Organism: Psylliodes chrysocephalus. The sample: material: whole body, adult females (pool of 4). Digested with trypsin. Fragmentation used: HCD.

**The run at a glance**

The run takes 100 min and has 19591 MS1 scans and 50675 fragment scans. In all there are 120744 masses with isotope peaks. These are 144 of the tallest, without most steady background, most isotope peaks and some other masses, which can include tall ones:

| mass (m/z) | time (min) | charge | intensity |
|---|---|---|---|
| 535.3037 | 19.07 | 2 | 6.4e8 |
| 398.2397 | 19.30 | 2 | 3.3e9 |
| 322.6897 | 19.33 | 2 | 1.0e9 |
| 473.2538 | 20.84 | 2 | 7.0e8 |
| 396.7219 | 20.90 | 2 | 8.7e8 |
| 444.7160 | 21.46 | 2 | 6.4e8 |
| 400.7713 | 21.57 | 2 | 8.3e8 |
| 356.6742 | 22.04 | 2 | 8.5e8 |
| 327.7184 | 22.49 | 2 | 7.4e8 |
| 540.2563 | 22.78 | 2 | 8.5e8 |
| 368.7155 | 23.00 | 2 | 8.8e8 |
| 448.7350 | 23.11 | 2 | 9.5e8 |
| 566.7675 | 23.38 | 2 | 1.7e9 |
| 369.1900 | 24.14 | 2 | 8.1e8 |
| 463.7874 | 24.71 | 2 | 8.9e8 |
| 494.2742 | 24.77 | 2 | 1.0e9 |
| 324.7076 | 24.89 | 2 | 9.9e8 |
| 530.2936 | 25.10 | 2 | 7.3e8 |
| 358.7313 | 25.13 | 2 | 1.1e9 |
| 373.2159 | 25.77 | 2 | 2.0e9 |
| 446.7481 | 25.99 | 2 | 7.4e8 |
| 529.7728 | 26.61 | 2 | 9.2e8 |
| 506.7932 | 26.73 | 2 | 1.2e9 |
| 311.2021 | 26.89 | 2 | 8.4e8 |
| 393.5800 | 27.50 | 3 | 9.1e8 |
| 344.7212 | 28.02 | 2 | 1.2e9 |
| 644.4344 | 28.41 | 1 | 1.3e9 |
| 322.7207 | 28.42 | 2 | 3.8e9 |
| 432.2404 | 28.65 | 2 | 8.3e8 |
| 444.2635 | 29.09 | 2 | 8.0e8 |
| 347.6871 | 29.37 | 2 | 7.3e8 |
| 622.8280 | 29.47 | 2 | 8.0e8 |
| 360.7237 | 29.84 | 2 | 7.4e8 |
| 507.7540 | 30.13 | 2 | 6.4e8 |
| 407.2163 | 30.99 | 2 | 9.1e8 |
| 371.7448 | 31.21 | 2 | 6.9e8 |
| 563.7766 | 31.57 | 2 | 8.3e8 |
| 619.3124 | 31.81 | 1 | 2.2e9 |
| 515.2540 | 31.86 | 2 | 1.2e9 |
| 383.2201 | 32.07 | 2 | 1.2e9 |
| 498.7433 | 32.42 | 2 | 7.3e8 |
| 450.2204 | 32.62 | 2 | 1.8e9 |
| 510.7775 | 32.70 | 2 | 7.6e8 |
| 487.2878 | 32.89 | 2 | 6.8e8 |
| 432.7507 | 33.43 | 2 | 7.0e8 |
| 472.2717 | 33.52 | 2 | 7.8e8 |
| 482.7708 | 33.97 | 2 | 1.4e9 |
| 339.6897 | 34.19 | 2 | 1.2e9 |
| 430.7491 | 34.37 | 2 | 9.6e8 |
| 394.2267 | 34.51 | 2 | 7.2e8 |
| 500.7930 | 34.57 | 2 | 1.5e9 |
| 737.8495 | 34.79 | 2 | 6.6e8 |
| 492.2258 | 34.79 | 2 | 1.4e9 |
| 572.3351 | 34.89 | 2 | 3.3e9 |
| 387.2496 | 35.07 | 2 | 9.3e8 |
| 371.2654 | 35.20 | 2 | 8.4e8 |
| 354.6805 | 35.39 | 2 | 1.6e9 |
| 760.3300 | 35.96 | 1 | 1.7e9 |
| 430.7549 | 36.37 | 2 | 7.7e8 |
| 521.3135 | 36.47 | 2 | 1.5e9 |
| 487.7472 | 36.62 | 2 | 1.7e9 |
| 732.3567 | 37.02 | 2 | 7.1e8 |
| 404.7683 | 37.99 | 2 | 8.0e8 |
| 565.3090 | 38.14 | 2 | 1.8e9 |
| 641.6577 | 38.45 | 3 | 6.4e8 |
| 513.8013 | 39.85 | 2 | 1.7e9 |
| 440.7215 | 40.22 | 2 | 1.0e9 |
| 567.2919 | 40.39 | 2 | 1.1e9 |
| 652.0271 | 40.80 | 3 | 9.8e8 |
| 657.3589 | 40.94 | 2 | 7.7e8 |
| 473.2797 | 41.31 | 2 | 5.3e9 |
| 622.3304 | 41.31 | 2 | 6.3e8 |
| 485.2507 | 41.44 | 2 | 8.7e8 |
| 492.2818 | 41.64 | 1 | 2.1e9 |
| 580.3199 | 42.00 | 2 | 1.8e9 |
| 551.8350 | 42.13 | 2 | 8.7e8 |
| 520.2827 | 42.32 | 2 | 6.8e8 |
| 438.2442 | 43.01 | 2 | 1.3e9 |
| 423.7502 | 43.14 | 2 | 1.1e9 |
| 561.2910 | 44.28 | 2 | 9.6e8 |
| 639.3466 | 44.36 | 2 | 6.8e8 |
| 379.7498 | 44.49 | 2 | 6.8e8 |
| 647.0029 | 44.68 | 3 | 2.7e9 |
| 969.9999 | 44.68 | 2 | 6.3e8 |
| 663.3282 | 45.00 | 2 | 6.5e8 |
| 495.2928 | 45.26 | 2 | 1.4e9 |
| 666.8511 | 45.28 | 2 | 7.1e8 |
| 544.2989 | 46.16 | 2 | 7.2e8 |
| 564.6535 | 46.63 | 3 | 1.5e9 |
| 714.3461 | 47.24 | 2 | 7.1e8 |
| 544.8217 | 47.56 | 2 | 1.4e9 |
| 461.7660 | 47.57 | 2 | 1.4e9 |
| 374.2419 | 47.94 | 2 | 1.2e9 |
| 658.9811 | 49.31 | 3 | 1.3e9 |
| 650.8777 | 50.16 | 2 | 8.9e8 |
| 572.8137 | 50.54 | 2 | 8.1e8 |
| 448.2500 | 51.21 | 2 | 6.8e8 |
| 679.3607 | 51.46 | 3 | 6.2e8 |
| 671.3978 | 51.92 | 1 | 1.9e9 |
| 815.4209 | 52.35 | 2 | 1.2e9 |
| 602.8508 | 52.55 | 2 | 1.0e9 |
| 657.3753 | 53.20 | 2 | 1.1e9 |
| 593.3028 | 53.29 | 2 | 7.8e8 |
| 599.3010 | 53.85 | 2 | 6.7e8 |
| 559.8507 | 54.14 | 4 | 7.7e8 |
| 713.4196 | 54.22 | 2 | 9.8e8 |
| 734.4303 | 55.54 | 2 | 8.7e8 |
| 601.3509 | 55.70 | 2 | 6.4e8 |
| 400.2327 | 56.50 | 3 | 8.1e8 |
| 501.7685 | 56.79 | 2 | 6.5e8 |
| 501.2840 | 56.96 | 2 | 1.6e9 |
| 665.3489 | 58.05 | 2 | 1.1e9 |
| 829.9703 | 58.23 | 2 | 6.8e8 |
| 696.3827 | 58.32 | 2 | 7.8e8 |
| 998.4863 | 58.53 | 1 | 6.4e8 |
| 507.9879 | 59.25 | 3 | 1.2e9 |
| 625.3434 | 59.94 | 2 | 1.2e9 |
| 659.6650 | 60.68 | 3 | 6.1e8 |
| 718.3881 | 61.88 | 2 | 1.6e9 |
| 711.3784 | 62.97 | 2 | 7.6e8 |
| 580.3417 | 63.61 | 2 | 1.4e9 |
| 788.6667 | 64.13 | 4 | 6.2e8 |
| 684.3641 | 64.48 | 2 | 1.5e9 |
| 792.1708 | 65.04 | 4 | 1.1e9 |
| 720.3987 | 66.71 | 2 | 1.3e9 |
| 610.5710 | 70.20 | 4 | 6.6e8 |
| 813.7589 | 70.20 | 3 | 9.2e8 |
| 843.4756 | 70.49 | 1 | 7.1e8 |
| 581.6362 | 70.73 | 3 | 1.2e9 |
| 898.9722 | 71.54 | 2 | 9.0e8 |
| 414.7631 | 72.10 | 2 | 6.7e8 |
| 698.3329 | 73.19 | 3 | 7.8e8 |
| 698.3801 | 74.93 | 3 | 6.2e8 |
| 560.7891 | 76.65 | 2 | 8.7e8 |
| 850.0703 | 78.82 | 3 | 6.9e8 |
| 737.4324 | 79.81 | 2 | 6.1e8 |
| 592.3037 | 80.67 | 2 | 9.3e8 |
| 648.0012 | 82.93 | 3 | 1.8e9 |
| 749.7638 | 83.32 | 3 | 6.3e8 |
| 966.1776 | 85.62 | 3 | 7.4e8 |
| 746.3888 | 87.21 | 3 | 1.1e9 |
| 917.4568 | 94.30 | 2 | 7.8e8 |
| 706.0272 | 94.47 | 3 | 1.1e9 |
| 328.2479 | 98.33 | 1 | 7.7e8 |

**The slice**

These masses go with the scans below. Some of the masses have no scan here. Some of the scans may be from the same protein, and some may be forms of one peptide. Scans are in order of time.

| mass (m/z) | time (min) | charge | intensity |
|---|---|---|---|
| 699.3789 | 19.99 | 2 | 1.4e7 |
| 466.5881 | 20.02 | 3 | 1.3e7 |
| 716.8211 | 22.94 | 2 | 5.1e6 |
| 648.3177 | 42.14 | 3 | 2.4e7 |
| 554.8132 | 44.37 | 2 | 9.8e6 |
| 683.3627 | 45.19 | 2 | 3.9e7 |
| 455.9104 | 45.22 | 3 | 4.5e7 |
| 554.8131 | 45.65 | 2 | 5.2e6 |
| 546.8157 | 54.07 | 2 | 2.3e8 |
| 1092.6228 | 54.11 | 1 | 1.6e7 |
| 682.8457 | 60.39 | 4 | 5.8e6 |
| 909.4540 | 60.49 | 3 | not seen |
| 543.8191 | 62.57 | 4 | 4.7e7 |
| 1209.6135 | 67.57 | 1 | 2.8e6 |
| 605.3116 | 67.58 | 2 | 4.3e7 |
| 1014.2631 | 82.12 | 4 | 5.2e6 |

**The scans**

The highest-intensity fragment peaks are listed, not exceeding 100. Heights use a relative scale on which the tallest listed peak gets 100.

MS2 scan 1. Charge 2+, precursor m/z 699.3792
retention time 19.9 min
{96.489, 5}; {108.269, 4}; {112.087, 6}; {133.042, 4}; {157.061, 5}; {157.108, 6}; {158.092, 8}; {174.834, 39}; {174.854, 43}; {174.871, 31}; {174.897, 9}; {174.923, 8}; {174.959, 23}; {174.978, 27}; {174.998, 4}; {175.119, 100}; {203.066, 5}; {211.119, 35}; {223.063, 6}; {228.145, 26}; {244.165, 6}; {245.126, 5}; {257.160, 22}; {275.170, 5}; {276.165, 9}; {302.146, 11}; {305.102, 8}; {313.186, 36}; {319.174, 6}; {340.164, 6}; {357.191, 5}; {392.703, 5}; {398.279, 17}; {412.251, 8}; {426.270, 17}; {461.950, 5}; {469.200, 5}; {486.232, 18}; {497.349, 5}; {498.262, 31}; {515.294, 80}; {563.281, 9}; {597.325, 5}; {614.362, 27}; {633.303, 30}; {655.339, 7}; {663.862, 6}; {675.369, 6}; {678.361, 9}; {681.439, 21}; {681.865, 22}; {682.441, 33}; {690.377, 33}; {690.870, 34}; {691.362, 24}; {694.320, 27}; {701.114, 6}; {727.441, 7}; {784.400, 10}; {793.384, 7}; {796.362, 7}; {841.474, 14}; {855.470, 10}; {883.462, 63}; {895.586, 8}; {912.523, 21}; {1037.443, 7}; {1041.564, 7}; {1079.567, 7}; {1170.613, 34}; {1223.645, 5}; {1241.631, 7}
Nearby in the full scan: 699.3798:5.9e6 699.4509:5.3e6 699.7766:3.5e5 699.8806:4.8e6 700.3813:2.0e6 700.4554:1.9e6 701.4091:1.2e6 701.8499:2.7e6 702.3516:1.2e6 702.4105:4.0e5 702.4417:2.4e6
Rank 1: AREEANIVPVGSR (99%)
Source protein: Tyrosinase copper-binding domain-containing protein (PSYICH_LOCUS2862, A0A9P0CNQ5)
Peaks accounted for: 175.119 is y1 | 515.294 is y5 | 883.462 is b8 | 211.119 is b2-NH3 | 690.870 is p-NH3^2+ | 1170.613 is y11 | 690.377 is p-H2O^2+ | 498.262 is y5-NH3 | 614.362 is y6 | 228.145 is b2 | 912.523 is y9 | 486.232 is b4 | 841.474 is y8 | 302.146 is y3-NH3 | 784.400 is b7 | 855.470 is a8 | 412.251 is y8-H2O^2+ | 158.092 is y1-NH3 | 655.339 is y12-NH3^2+ | 727.441 is y7 | 1079.567 is b10 | 1041.564 is y10 | 663.862 is y12^2+ | 112.087 is immonium R-NH3 | 340.164 is b3-NH3 | 157.108 is y1-H2O | 319.174 is y3 | 1223.645 is b12 | 357.191 is b3 | 597.325 is y6-NH3 | 245.126 is y2-NH3 | 469.200 is b4-NH3 | 392.703 is b7^2+

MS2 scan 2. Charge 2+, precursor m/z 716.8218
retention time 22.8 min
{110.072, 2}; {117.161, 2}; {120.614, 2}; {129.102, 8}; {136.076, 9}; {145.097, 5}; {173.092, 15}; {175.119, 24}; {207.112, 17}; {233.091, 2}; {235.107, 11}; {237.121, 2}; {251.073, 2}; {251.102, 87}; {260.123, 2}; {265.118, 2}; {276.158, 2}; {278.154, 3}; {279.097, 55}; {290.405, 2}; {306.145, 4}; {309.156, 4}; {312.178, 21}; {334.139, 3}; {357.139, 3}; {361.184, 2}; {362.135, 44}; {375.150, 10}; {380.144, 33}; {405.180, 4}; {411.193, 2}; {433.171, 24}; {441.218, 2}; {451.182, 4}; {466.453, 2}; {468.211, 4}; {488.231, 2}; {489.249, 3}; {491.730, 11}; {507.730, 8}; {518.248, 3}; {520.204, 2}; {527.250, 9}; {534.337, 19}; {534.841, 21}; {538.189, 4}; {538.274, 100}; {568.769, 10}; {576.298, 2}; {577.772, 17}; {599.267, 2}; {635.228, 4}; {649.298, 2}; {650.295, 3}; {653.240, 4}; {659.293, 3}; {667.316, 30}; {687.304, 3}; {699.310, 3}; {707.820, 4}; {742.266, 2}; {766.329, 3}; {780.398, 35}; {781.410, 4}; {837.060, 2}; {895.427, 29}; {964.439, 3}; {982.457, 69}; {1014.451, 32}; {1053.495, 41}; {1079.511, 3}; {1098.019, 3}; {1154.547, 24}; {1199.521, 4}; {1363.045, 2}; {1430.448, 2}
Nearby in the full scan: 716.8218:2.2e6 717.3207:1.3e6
Rank 1: DYTASDLEPEHR (99%)
Source protein: Tyrosinase copper-binding domain-containing protein (PSYICH_LOCUS2862, A0A9P0CNQ5)
Peaks accounted for: 538.274 is y4 | 251.102 is a2 | 982.457 is y8 | 279.097 is b2 | 362.135 is b3-H2O | 1053.495 is y9 | 780.398 is y6 | 380.144 is b3 | 667.316 is y5 | 895.427 is y7 | 175.119 is y1 | 433.171 is b4-H2O | 1154.547 is y10 | 312.178 is y2 | 577.772 is y10^2+ | 173.092 is internal-TA | 491.730 is y8^2+ | 568.769 is y10-H2O^2+ | 375.150 is internal-TASD | 136.076 is immonium Y | 527.250 is y9^2+ | 145.097 is internal-TA-CO | 707.820 is p-H2O^2+ | 635.228 is b6-H2O | 653.240 is b6 | 451.182 is b4 | 964.439 is y8-H2O | 766.329 is b7 | 518.248 is y9-H2O^2+ | 650.295 is y5-NH3 | 265.118 is internal-YT | 520.204 is b5-H2O | 441.218 is y3 | 649.298 is y5-H2O | 260.123 is internal-TAS | 110.072 is immonium H | 237.121 is internal-YT-CO

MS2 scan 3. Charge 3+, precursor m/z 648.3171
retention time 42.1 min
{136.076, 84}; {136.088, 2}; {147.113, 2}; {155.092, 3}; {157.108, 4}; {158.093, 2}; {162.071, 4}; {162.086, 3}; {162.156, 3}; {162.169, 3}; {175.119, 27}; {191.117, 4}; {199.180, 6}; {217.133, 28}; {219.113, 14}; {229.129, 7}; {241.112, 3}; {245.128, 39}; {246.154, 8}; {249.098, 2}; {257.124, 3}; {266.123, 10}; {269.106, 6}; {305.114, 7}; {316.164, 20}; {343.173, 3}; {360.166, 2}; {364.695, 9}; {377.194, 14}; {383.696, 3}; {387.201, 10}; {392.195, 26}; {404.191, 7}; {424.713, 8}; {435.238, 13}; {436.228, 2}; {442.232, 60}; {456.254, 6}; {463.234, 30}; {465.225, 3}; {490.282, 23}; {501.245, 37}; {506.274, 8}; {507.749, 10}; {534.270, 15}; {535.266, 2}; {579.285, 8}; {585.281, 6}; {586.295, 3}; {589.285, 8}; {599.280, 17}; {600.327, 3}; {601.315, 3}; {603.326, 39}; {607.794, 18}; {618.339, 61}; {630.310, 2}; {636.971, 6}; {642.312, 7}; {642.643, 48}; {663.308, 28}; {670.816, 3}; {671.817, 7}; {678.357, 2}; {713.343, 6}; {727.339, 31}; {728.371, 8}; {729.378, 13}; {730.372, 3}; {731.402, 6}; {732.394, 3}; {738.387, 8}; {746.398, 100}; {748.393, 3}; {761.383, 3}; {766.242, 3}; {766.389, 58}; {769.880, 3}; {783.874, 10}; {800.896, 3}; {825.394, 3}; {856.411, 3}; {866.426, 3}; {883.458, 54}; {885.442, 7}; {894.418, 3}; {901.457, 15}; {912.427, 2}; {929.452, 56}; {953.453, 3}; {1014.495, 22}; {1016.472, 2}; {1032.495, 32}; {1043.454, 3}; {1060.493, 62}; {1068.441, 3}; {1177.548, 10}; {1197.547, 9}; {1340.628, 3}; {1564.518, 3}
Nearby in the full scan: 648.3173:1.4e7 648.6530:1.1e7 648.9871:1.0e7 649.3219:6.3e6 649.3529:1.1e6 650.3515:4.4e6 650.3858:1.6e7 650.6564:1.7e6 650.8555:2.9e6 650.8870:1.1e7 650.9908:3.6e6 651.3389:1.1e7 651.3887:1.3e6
Rank 1: RGELFYYMHQQIMAR (99%)
Source protein: Tyrosinase copper-binding domain-containing protein (PSYICH_LOCUS2862, A0A9P0CNQ5)
Peaks accounted for: 746.398 is y6 | 136.076 is immonium Y | 1060.493 is b8 | 618.339 is y5 | 442.232 is y7^2+ | 766.389 is b6 | 929.452 is b7 | 883.458 is y7 | 642.643 is p-NH3^3+ | 603.326 is b5 | 501.245 is internal-QQIM | 1032.495 is a8 | 727.339 is b11^2+ | 663.308 is b10^2+ | 175.119 is y1 | 490.282 is y4 | 1014.495 is y8 | 599.280 is b9^2+ | 901.457 is a7 | 377.194 is y3 | 729.378 is y6-NH3 | 507.749 is y8^2+ | 266.123 is internal-HQ | 783.874 is b12^2+ | 1177.548 is y9 | 1197.547 is b9 | 246.154 is y2 | 589.285 is y9^2+ | 229.129 is y2-NH3 | 642.312 is p-H2O^3+ | 456.254 is b4 | 269.106 is internal-MH | 157.108 is y1-H2O | 241.112 is internal-MH-CO | 856.411 is y13-H2O^2+ | 1043.454 is b8-NH3 | 257.124 is internal-QQ | 670.816 is y10^2+ | 343.173 is b3 | 866.426 is y7-NH3 | 601.315 is y5-NH3 | 383.696 is b6^2+ | 586.295 is b5-NH3 | 465.225 is b7^2+ | 800.896 is y12^2+ | 1340.628 is y10 | 360.166 is y3-NH3 | 912.427 is b7-NH3 | 158.093 is y1-NH3

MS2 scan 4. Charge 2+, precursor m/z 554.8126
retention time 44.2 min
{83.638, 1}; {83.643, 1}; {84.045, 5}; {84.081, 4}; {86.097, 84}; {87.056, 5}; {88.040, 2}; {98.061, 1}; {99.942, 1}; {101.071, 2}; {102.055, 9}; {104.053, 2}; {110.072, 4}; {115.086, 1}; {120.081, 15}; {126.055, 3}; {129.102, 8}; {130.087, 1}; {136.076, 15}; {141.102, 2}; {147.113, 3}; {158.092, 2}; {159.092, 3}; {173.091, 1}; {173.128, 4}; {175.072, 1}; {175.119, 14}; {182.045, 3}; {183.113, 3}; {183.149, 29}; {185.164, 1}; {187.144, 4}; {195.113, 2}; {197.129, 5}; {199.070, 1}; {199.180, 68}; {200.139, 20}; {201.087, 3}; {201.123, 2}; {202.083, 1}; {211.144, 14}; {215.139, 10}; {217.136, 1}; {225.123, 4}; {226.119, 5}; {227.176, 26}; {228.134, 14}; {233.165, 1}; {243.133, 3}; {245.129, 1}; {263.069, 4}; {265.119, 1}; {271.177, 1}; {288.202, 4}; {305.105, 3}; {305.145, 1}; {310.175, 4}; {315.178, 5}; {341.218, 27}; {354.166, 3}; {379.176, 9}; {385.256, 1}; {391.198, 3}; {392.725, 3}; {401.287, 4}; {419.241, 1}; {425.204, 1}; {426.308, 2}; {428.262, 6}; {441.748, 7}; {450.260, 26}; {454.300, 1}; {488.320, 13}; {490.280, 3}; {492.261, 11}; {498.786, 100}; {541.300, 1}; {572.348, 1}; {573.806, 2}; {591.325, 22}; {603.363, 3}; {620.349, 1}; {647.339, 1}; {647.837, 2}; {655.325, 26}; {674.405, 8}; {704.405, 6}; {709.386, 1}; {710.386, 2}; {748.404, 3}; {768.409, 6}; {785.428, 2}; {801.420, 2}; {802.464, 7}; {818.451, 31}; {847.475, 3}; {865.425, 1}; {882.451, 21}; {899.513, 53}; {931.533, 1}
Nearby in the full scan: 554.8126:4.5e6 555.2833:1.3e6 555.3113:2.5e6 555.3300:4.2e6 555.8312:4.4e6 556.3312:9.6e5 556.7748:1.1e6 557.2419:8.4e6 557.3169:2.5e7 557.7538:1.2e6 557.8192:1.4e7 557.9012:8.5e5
Rank 1: LINIYLGM[Oxidation]R (99%)
Source protein: Tyrosinase copper-binding domain-containing protein (PSYICH_LOCUS2862, A0A9P0CNQ5)
Peaks accounted for: 86.097 is immonium L/I | 199.180 is a2 | 818.451 is y7-CH4SO | 341.218 is b3 | 227.176 is b2 | 655.325 is y5 | 591.325 is y5-CH4SO | 882.451 is y7 | 136.076 is immonium Y | 175.119 is y1 | 492.261 is y4 | 379.176 is y3 | 704.405 is y6-CH4SO | 768.409 is y6 | 428.262 is y4-CH4SO | 87.056 is immonium N | 315.178 is y3-CH4SO | 391.198 is internal-NIY | 158.092 is y1-NH3 | 104.053 is immonium M | 426.308 is a4 | 931.533 is y8-CH4SO | 454.300 is b4 | 865.425 is y7-NH3

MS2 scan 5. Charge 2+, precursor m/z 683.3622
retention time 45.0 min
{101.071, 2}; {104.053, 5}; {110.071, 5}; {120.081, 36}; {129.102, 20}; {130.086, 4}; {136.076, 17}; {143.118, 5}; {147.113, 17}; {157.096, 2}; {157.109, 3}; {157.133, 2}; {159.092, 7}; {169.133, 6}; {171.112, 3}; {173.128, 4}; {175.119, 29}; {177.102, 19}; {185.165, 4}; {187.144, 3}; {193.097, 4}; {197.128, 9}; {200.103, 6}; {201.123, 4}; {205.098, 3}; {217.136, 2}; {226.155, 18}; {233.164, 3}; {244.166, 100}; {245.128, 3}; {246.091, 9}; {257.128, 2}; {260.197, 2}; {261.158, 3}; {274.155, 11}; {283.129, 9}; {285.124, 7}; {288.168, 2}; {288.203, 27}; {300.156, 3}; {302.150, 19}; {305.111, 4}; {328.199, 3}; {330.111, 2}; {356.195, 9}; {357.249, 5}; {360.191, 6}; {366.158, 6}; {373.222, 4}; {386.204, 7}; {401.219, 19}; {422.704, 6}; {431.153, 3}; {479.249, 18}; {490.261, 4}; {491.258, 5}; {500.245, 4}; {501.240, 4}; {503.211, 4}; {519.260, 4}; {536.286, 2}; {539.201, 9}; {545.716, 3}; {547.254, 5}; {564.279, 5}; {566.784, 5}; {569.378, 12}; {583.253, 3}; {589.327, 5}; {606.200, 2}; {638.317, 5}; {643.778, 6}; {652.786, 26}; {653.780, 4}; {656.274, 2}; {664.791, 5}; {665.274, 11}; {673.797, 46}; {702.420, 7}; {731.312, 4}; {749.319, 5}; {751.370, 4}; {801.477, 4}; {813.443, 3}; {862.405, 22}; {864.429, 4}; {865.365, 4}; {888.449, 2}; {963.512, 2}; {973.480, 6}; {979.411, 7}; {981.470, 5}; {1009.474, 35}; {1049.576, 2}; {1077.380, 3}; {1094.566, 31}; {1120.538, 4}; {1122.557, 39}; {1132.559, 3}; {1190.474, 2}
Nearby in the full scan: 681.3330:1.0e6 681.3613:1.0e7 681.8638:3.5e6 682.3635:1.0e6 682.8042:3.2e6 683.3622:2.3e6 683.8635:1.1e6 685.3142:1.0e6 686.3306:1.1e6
Rank 1: RDENFSLFIPK (98%)
Source protein: Tyrosinase copper-binding domain-containing protein (PSYICH_LOCUS2862, A0A9P0CNQ5)
Peaks accounted for: 244.166 is y2 | 1122.557 is b9 | 120.081 is immonium F | 1009.474 is b8 | 1094.566 is a9 | 862.405 is b7 | 129.102 is y1-H2O | 226.155 is y2-H2O | 147.113 is y1 | 366.158 is b6-H2O^2+ | 422.704 is b7-H2O^2+ | 357.249 is y3 | 749.319 is b6 | 130.086 is y1-NH3 | 731.312 is b6-H2O

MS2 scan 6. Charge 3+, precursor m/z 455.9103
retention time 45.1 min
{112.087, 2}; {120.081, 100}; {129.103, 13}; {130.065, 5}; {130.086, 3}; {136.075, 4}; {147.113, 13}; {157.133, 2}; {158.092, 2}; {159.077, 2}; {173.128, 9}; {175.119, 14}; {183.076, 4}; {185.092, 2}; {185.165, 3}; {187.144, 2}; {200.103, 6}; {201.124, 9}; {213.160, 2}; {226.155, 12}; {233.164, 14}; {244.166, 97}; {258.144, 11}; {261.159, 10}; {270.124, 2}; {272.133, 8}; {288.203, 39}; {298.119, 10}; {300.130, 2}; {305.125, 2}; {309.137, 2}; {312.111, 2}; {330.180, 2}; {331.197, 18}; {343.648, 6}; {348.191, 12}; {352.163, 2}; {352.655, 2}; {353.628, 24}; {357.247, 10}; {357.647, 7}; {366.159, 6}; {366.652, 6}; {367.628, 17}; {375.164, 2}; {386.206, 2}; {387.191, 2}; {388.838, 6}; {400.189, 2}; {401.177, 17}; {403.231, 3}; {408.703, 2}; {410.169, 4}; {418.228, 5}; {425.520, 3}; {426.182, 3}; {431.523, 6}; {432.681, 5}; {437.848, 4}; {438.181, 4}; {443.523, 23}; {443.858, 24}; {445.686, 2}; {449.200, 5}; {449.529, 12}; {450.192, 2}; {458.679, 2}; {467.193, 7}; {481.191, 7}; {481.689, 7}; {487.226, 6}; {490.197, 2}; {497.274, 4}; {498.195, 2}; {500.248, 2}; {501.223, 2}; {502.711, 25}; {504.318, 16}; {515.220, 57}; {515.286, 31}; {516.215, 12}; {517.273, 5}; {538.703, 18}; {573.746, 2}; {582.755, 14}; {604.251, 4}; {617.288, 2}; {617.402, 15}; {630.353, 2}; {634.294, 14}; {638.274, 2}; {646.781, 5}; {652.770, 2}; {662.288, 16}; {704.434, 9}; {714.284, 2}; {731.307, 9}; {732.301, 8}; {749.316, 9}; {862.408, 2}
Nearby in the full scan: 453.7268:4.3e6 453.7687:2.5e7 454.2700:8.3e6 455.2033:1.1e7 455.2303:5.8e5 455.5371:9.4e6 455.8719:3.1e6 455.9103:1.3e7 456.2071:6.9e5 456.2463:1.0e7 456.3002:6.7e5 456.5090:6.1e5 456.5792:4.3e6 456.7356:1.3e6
Same neutral mass as scan 5, at another charge and at about the same time. Shared peaks include that scan's b6, b7, y1, y2 and y3.
Rank 1: RDENFSLFIPK (99%)
Source protein: Tyrosinase copper-binding domain-containing protein (PSYICH_LOCUS2862, A0A9P0CNQ5)
Peaks accounted for: 120.081 is immonium F | 244.166 is y2 | 515.220 is b4 | 401.177 is b3 | 662.288 is b5 | 504.318 is y4 | 617.402 is y5 | 233.164 is internal-LF-CO | 634.294 is a5 | 147.113 is y1 | 129.103 is y1-H2O | 348.191 is internal-FSL | 226.155 is y2-H2O | 261.159 is internal-LF | 357.247 is y3 | 704.434 is y6 | 749.316 is b6 | 731.307 is b6-H2O | 201.124 is internal-SL | 173.128 is internal-SL-CO | 272.133 is b2 | 732.301 is b6-NH3 | 487.226 is a4 | 366.159 is b6-H2O^2+ | 366.652 is b6-NH3^2+ | 130.086 is y1-NH3 | 112.087 is immonium R-NH3 | 375.164 is b6^2+ | 862.408 is b7 | 330.180 is internal-FSL-H2O | 498.195 is b4-NH3

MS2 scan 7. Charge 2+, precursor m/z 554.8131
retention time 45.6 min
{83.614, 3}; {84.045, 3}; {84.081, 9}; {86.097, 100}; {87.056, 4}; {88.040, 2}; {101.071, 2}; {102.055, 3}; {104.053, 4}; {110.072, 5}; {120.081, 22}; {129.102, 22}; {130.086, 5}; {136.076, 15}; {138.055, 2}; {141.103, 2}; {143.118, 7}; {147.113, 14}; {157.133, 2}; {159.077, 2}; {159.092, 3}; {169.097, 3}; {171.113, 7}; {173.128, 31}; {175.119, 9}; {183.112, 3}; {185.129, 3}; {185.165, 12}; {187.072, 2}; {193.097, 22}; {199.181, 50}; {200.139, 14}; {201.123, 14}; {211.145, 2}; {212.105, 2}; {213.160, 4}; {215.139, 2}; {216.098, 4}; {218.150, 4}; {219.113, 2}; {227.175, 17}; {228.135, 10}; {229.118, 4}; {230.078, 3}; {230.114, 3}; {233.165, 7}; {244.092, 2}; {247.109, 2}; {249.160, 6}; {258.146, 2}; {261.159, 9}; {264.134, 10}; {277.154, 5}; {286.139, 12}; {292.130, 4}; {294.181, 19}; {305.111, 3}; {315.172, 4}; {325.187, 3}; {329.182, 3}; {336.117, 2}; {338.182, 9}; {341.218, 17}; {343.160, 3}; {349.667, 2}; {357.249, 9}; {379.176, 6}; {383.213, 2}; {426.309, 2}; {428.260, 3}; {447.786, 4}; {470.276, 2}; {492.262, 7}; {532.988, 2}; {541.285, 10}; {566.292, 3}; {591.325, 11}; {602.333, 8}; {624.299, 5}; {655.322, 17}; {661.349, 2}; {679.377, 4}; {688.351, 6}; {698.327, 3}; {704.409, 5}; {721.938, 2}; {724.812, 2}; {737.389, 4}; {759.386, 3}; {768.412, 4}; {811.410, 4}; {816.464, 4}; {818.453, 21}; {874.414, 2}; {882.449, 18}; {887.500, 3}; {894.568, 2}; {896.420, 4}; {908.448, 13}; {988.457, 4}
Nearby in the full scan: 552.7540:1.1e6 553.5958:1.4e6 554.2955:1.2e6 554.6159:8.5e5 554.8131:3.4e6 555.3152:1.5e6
Same precursor as scan 4. Recurring here: that scan's b2, b3, y1, y3, y4, y5, y6 and y7.
Rank 1: LINIYLGM[Oxidation]R (99%)
Source protein: Tyrosinase copper-binding domain-containing protein (PSYICH_LOCUS2862, A0A9P0CNQ5)
Peaks accounted for: 86.097 is immonium L/I | 199.181 is a2 | 818.453 is y7-CH4SO | 882.449 is y7 | 655.322 is y5 | 341.218 is b3 | 227.175 is b2 | 136.076 is immonium Y | 591.325 is y5-CH4SO | 175.119 is y1 | 492.262 is y4 | 379.176 is y3 | 704.409 is y6-CH4SO | 87.056 is immonium N | 104.053 is immonium M | 768.412 is y6 | 428.260 is y4-CH4SO
Further peaks fit a co-eluting peptide: LGDLYINDAFGTAHR, charge 3, m/z 554.95; its peaks: 171.113 is b2 | 286.139 is b3 | 383.213 is y3 | 541.285 is y5 | 688.351 is y6 | 759.386 is y7 | 874.414 is y8 | 988.457 is y9

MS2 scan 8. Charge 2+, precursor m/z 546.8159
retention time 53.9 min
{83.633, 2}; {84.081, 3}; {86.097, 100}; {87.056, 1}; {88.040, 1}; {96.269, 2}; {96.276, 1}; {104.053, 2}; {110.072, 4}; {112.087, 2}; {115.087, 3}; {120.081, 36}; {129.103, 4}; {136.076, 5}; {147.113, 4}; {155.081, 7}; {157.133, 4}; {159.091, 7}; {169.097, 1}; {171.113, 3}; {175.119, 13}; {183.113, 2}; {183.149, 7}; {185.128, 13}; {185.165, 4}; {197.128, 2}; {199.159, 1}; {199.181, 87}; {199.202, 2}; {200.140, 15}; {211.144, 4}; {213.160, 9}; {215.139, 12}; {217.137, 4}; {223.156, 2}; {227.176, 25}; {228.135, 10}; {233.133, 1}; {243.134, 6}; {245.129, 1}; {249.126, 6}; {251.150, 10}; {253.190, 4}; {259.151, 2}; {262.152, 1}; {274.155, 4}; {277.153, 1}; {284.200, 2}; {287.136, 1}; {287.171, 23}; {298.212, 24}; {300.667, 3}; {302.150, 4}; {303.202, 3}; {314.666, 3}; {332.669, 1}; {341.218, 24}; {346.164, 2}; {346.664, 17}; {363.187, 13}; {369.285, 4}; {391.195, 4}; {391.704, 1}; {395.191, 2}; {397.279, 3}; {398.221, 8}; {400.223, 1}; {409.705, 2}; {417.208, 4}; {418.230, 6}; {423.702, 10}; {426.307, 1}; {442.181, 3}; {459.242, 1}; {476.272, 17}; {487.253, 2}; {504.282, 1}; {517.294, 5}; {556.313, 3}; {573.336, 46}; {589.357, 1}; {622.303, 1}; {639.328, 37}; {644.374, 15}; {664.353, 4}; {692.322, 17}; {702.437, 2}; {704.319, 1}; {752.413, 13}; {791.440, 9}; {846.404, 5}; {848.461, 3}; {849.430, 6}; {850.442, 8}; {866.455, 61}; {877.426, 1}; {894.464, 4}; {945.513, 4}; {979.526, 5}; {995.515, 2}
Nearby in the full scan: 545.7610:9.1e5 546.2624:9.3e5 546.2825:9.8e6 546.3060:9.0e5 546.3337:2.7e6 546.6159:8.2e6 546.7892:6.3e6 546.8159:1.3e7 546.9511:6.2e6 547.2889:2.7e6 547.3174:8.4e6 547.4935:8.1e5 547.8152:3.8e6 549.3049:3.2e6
Compared with scan 4, the neutral mass is about 15.99 Da lighter. Recurring here: that scan's b2, b3 and y1. Moved by the same mass: scan 4's y5 to 639.328, y6 to 752.413, y7 to 866.455.
Rank 1: LINIYLGMR (99%)
Source protein: Tyrosinase copper-binding domain-containing protein (PSYICH_LOCUS2862, A0A9P0CNQ5)
Peaks accounted for: 86.097 is immonium L/I | 199.181 is a2 | 866.455 is y7 | 639.328 is y5 | 227.176 is b2 | 341.218 is b3 | 200.140 is internal-IN-CO | 752.413 is y6 | 175.119 is y1 | 228.135 is internal-IN | 849.430 is y7-NH3 | 136.076 is immonium Y | 391.195 is internal-NIY | 171.113 is internal-LG | 104.053 is immonium M | 112.087 is immonium R-NH3 | 277.153 is internal-IY | 87.056 is immonium N | 459.242 is y4-NH3 | 504.282 is internal-INIY | 622.303 is y5-NH3

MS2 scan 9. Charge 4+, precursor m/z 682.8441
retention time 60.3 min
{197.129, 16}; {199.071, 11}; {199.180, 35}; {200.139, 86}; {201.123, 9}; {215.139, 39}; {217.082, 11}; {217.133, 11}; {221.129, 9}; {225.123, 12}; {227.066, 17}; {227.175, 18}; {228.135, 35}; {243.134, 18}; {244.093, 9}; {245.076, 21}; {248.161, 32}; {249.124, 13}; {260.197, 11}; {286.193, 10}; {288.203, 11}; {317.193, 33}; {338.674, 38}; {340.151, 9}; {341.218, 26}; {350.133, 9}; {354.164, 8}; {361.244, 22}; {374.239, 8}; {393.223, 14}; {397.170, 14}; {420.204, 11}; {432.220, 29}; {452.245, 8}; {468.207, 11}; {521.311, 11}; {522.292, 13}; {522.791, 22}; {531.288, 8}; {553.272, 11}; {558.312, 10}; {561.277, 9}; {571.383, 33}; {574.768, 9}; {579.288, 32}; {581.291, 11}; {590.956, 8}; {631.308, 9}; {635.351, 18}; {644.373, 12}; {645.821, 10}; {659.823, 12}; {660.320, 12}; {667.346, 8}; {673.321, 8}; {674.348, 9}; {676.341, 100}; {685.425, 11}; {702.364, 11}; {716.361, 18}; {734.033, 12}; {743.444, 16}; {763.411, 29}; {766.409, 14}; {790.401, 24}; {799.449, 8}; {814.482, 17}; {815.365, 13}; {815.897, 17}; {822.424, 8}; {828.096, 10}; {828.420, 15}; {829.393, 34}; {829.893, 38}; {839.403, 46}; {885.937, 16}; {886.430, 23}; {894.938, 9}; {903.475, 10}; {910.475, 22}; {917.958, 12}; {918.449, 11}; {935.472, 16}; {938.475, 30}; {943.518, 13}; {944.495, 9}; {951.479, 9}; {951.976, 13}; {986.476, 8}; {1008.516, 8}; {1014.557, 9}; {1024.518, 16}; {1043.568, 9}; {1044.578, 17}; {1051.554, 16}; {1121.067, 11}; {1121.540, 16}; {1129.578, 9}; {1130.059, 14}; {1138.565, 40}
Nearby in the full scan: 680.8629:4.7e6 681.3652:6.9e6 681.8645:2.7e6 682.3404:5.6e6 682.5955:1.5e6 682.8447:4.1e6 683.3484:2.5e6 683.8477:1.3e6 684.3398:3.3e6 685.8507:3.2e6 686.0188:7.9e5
Rank 1: EDLGINLHHWHWHLVYPFDAAR at M+2 (99%)
Source protein: Tyrosinase copper-binding domain-containing protein (PSYICH_LOCUS2862, A0A9P0CNQ5)
Peaks accounted for: 676.341 is y6 | 839.403 is y7 | 338.674 is y6^2+ | 829.893 is b13-H2O^2+ isotope | 829.393 is b13-H2O^2+ | 317.193 is y3 | 579.288 is y5 | 938.475 is y8 | 432.220 is y4 | 341.218 is internal-INL | 790.401 is y19^3+ | 886.430 is b14-NH3^2+ | 245.076 is b2 | 227.066 is b2-H2O | 935.472 is b15-H2O^2+ | 885.937 is b14-H2O^2+ | 1051.554 is y9 | 397.170 is b4-H2O | 917.958 is y14^2+ | 217.082 is a2 | 420.204 is y7^2+ | 828.096 is y20^3+ | 340.151 is b3-H2O | 561.277 is y5-H2O | 894.938 is b14^2+ | 986.476 is y15^2+

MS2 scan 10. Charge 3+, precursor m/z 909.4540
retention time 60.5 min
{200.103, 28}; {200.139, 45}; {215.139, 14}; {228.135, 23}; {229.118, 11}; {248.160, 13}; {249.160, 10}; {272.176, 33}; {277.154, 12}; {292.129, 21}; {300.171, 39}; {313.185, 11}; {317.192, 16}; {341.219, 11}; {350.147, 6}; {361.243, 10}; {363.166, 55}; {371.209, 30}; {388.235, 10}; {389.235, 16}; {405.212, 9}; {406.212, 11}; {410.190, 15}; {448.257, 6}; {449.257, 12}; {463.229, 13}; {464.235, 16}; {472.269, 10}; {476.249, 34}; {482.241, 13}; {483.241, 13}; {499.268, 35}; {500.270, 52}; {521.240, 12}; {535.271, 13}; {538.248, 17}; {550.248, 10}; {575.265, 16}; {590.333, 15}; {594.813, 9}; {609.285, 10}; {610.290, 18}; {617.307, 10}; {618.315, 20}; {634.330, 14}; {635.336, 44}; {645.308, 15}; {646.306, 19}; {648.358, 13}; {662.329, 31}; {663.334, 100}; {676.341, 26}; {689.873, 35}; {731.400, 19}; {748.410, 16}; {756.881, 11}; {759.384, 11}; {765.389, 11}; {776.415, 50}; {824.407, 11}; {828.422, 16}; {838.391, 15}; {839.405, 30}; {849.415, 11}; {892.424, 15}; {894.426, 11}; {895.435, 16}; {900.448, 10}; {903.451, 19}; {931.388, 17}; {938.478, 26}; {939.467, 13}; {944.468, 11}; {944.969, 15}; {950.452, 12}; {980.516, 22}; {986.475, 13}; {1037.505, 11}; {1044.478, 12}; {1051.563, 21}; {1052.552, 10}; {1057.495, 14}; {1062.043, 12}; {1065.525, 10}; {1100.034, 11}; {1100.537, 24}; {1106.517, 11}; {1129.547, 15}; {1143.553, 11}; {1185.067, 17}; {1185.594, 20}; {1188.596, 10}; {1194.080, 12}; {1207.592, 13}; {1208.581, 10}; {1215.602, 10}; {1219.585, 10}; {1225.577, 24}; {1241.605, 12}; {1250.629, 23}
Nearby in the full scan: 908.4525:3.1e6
Rank 1: EDLGINLHHWHWHLVYPFDAAR (90%)
Source protein: Tyrosinase copper-binding domain-containing protein (PSYICH_LOCUS2862, A0A9P0CNQ5)
Peaks accounted for: 300.171 is y3-NH3 | 839.405 is y7 | 676.341 is y6 | 938.478 is y8 | 1100.537 is y17^2+ isotope | 1051.563 is y9 | 903.451 is p-H2O^3+ | 317.192 is y3 | 838.391 is b13^2+ | 944.969 is b15^2+ isotope | 986.475 is y15^2+ | 849.415 is y13^2+ | 1100.034 is y17^2+ | 944.468 is b15^2+ | 1215.602 is b10 | 1188.596 is y10 | 1065.525 is b17-H2O^2+ | 594.813 is y10^2+
Further peaks fit a co-eluting peptide: FAHNGSMWIVEGGDPAYEYIQADR, charge 3, m/z 909.41; its peaks: 765.389 is y6 | 894.426 is y7 | 931.388 is b8 | 1057.495 is y8 | 1225.577 is y10

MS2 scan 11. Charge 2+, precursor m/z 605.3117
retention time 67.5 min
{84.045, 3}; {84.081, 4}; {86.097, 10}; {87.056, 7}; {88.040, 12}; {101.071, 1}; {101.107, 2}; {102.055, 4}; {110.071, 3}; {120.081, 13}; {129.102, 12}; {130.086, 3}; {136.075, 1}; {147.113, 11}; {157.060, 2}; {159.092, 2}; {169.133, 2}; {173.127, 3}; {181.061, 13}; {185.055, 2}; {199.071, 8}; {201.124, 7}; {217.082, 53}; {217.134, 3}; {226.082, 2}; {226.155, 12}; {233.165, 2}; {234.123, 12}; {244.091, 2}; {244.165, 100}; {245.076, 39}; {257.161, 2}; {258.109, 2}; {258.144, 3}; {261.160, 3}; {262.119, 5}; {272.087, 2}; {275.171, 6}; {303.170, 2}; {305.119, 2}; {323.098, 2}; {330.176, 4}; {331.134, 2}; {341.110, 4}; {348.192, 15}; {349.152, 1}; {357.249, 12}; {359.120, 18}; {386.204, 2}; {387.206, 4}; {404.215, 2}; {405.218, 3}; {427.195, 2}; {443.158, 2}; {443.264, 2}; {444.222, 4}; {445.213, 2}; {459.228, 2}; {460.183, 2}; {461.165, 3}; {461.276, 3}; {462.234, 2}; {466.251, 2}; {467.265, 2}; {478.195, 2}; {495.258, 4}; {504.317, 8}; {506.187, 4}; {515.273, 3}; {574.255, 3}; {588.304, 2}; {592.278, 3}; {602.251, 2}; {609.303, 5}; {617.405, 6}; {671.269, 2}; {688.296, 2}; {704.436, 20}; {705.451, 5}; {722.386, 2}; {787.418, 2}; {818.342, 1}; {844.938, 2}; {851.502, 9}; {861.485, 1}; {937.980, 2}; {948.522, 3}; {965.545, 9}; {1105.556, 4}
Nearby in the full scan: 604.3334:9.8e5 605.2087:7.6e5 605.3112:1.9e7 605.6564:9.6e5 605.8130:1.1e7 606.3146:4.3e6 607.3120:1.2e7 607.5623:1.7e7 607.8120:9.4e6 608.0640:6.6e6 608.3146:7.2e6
Compared with scan 6, the neutral mass is about 156.10 Da lighter. Recurring here: scan 6's y1, y2, y3, y4, y5 and y6. Moved by the same mass: that scan's b3 to 245.076 (b2 here), b4 to 359.120 (b3 here), b5 to 506.187 (b4 here).
Rank 1: DENFSLFIPK (99%)
Source protein: Tyrosinase copper-binding domain-containing protein (PSYICH_LOCUS2862, A0A9P0CNQ5)
Peaks accounted for: 244.165 is y2 | 217.082 is a2 | 245.076 is b2 | 704.436 is y6 | 359.120 is b3 | 348.192 is internal-FSL | 120.081 is immonium F | 226.155 is y2-H2O | 234.123 is internal-NF-CO | 88.040 is a1 | 129.102 is y1-H2O | 357.249 is y3 | 147.113 is y1 | 86.097 is immonium L/I | 965.545 is y8 | 851.502 is y7 | 504.317 is y4 | 201.124 is internal-SL | 87.056 is immonium N | 617.405 is y5 | 262.119 is internal-NF | 102.055 is immonium E | 84.081 is immonium K-NH3 | 495.258 is internal-FSLF | 341.110 is b3-H2O | 506.187 is b4 | 130.086 is y1-NH3 | 948.522 is y8-NH3 | 261.160 is internal-LF | 173.127 is internal-SL-CO | 84.045 is immonium E-H2O | 461.276 is internal-SLFI | 478.195 is a4 | 462.234 is internal-NFSL | 244.091 is internal-EN | 233.165 is internal-LF-CO | 688.296 is b6-H2O | 226.082 is internal-EN-H2O | 101.107 is immonium K | 349.152 is internal-NFS

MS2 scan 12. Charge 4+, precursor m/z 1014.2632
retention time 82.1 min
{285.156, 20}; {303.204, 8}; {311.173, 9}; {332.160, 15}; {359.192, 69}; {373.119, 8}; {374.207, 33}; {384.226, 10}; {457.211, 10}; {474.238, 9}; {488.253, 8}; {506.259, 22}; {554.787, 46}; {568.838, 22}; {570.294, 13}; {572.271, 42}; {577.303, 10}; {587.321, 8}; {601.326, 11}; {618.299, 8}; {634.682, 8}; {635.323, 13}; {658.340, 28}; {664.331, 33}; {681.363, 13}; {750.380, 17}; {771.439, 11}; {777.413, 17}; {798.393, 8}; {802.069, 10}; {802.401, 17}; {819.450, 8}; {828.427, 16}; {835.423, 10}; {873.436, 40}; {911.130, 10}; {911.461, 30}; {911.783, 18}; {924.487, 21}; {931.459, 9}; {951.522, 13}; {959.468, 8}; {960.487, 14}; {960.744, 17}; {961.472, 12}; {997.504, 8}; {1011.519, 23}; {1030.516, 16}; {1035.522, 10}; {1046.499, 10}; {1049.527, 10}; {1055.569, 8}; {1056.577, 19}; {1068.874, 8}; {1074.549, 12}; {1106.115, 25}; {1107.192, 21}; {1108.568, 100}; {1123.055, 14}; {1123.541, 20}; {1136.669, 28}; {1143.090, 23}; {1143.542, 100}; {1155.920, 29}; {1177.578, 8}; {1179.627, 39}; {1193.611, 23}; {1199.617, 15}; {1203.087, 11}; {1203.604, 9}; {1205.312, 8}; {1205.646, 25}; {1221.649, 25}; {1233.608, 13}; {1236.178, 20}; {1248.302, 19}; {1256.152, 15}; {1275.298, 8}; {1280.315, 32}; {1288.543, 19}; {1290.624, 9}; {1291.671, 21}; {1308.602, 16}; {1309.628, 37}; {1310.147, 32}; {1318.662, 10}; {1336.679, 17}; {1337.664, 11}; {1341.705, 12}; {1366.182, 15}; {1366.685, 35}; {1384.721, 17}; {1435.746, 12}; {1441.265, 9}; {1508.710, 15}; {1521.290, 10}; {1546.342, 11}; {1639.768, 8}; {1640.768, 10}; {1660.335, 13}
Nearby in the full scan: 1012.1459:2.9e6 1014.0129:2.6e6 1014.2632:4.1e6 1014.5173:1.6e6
Rank 1: VNPYLFNYC[Carbamidomethyl]LSVALLHRPDTQDVDLPSFISAFPDK at M+2 (60%); VNPYLFN[Deamidated]YC[Carbamidomethyl]LSVALLHRPDTQDVDLPSFISAFPDK at M+1 (40%)
Deamidation and a 13C precursor both add about 1 Da.
Source protein: Tyrosinase copper-binding domain-containing protein (PSYICH_LOCUS2862, A0A9P0CNQ5)
Peaks accounted for (first sequence): 1108.568 is y10 | 359.192 is y3 | 554.787 is y10^2+ | 374.207 is internal-PYL | 664.331 is y6 | 1280.315 is y33^3+ | 1155.920 is y30^3+ | 1221.649 is y11 | 1011.519 is y9 | 1193.611 is y31^3+ | 506.259 is y4 | 1291.671 is y23^2+ | 924.487 is y8 | 960.744 is y33^4+ isotope | 1384.721 is y25^2+ | 1336.679 is y12 | 777.413 is y7 | 1256.152 is y22^2+ | 1199.617 is y21^2+ | 332.160 is internal-PSF | 960.487 is y33^4+ | 570.294 is b5-NH3 | 635.323 is internal-PYLFN | 1435.746 is y13 | 1074.549 is y19^2+ | 457.211 is b4-NH3 | 577.303 is y5 | 1521.290 is b26^2+ | 1318.662 is y12-H2O | 474.238 is b4 | 1441.265 is y26^2+ | 311.173 is b3 | 488.253 is y4-H2O | 1068.874 is y28^3+ | 587.321 is b5

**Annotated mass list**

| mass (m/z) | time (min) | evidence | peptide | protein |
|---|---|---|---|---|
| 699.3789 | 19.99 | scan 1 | AREEANIVPVGSR | Tyrosinase copper-binding domain-containing protein (A0A9P0CNQ5) |
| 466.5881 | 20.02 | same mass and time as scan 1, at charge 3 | AREEANIVPVGSR | Tyrosinase copper-binding domain-containing protein (A0A9P0CNQ5) |
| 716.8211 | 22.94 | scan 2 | DYTASDLEPEHR | Tyrosinase copper-binding domain-containing protein (A0A9P0CNQ5) |
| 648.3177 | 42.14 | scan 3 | RGELFYYMHQQIMAR | Tyrosinase copper-binding domain-containing protein (A0A9P0CNQ5) |
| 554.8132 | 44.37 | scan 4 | LINIYLGM[Oxidation]R | Tyrosinase copper-binding domain-containing protein (A0A9P0CNQ5) |
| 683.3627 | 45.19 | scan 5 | RDENFSLFIPK | Tyrosinase copper-binding domain-containing protein (A0A9P0CNQ5) |
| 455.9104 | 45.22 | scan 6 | RDENFSLFIPK | Tyrosinase copper-binding domain-containing protein (A0A9P0CNQ5) |
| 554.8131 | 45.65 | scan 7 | LINIYLGM[Oxidation]R | Tyrosinase copper-binding domain-containing protein (A0A9P0CNQ5) |
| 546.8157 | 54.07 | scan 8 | LINIYLGMR | Tyrosinase copper-binding domain-containing protein (A0A9P0CNQ5) |
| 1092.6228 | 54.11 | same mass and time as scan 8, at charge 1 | LINIYLGMR | Tyrosinase copper-binding domain-containing protein (A0A9P0CNQ5) |
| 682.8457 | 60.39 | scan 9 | EDLGINLHHWHWHLVYPFDAAR at M+2 | Tyrosinase copper-binding domain-containing protein (A0A9P0CNQ5) |
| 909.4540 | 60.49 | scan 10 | EDLGINLHHWHWHLVYPFDAAR | Tyrosinase copper-binding domain-containing protein (A0A9P0CNQ5) |
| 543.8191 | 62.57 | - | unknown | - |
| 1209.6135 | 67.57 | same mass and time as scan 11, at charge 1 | DENFSLFIPK | Tyrosinase copper-binding domain-containing protein (A0A9P0CNQ5) |
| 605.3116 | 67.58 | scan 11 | DENFSLFIPK | Tyrosinase copper-binding domain-containing protein (A0A9P0CNQ5) |
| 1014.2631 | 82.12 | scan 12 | VNPYLFNYC[Carbamidomethyl]LSVALLHRPDTQDVDLPSFISAFPDK at M+2 (uncertain) | Tyrosinase copper-binding domain-containing protein (A0A9P0CNQ5) |

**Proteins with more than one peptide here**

- Scans 1, 2, 3, 4, 5, 6, 7, 8, 9, 10, 11 and 12: 8 peptides of Tyrosinase copper-binding domain-containing protein (PSYICH_LOCUS2862, A0A9P0CNQ5). These scans cover residues 78-88, 96-104, 120-154, 164-176, 184-195, 201-222 and 230-244 of its 685 residues.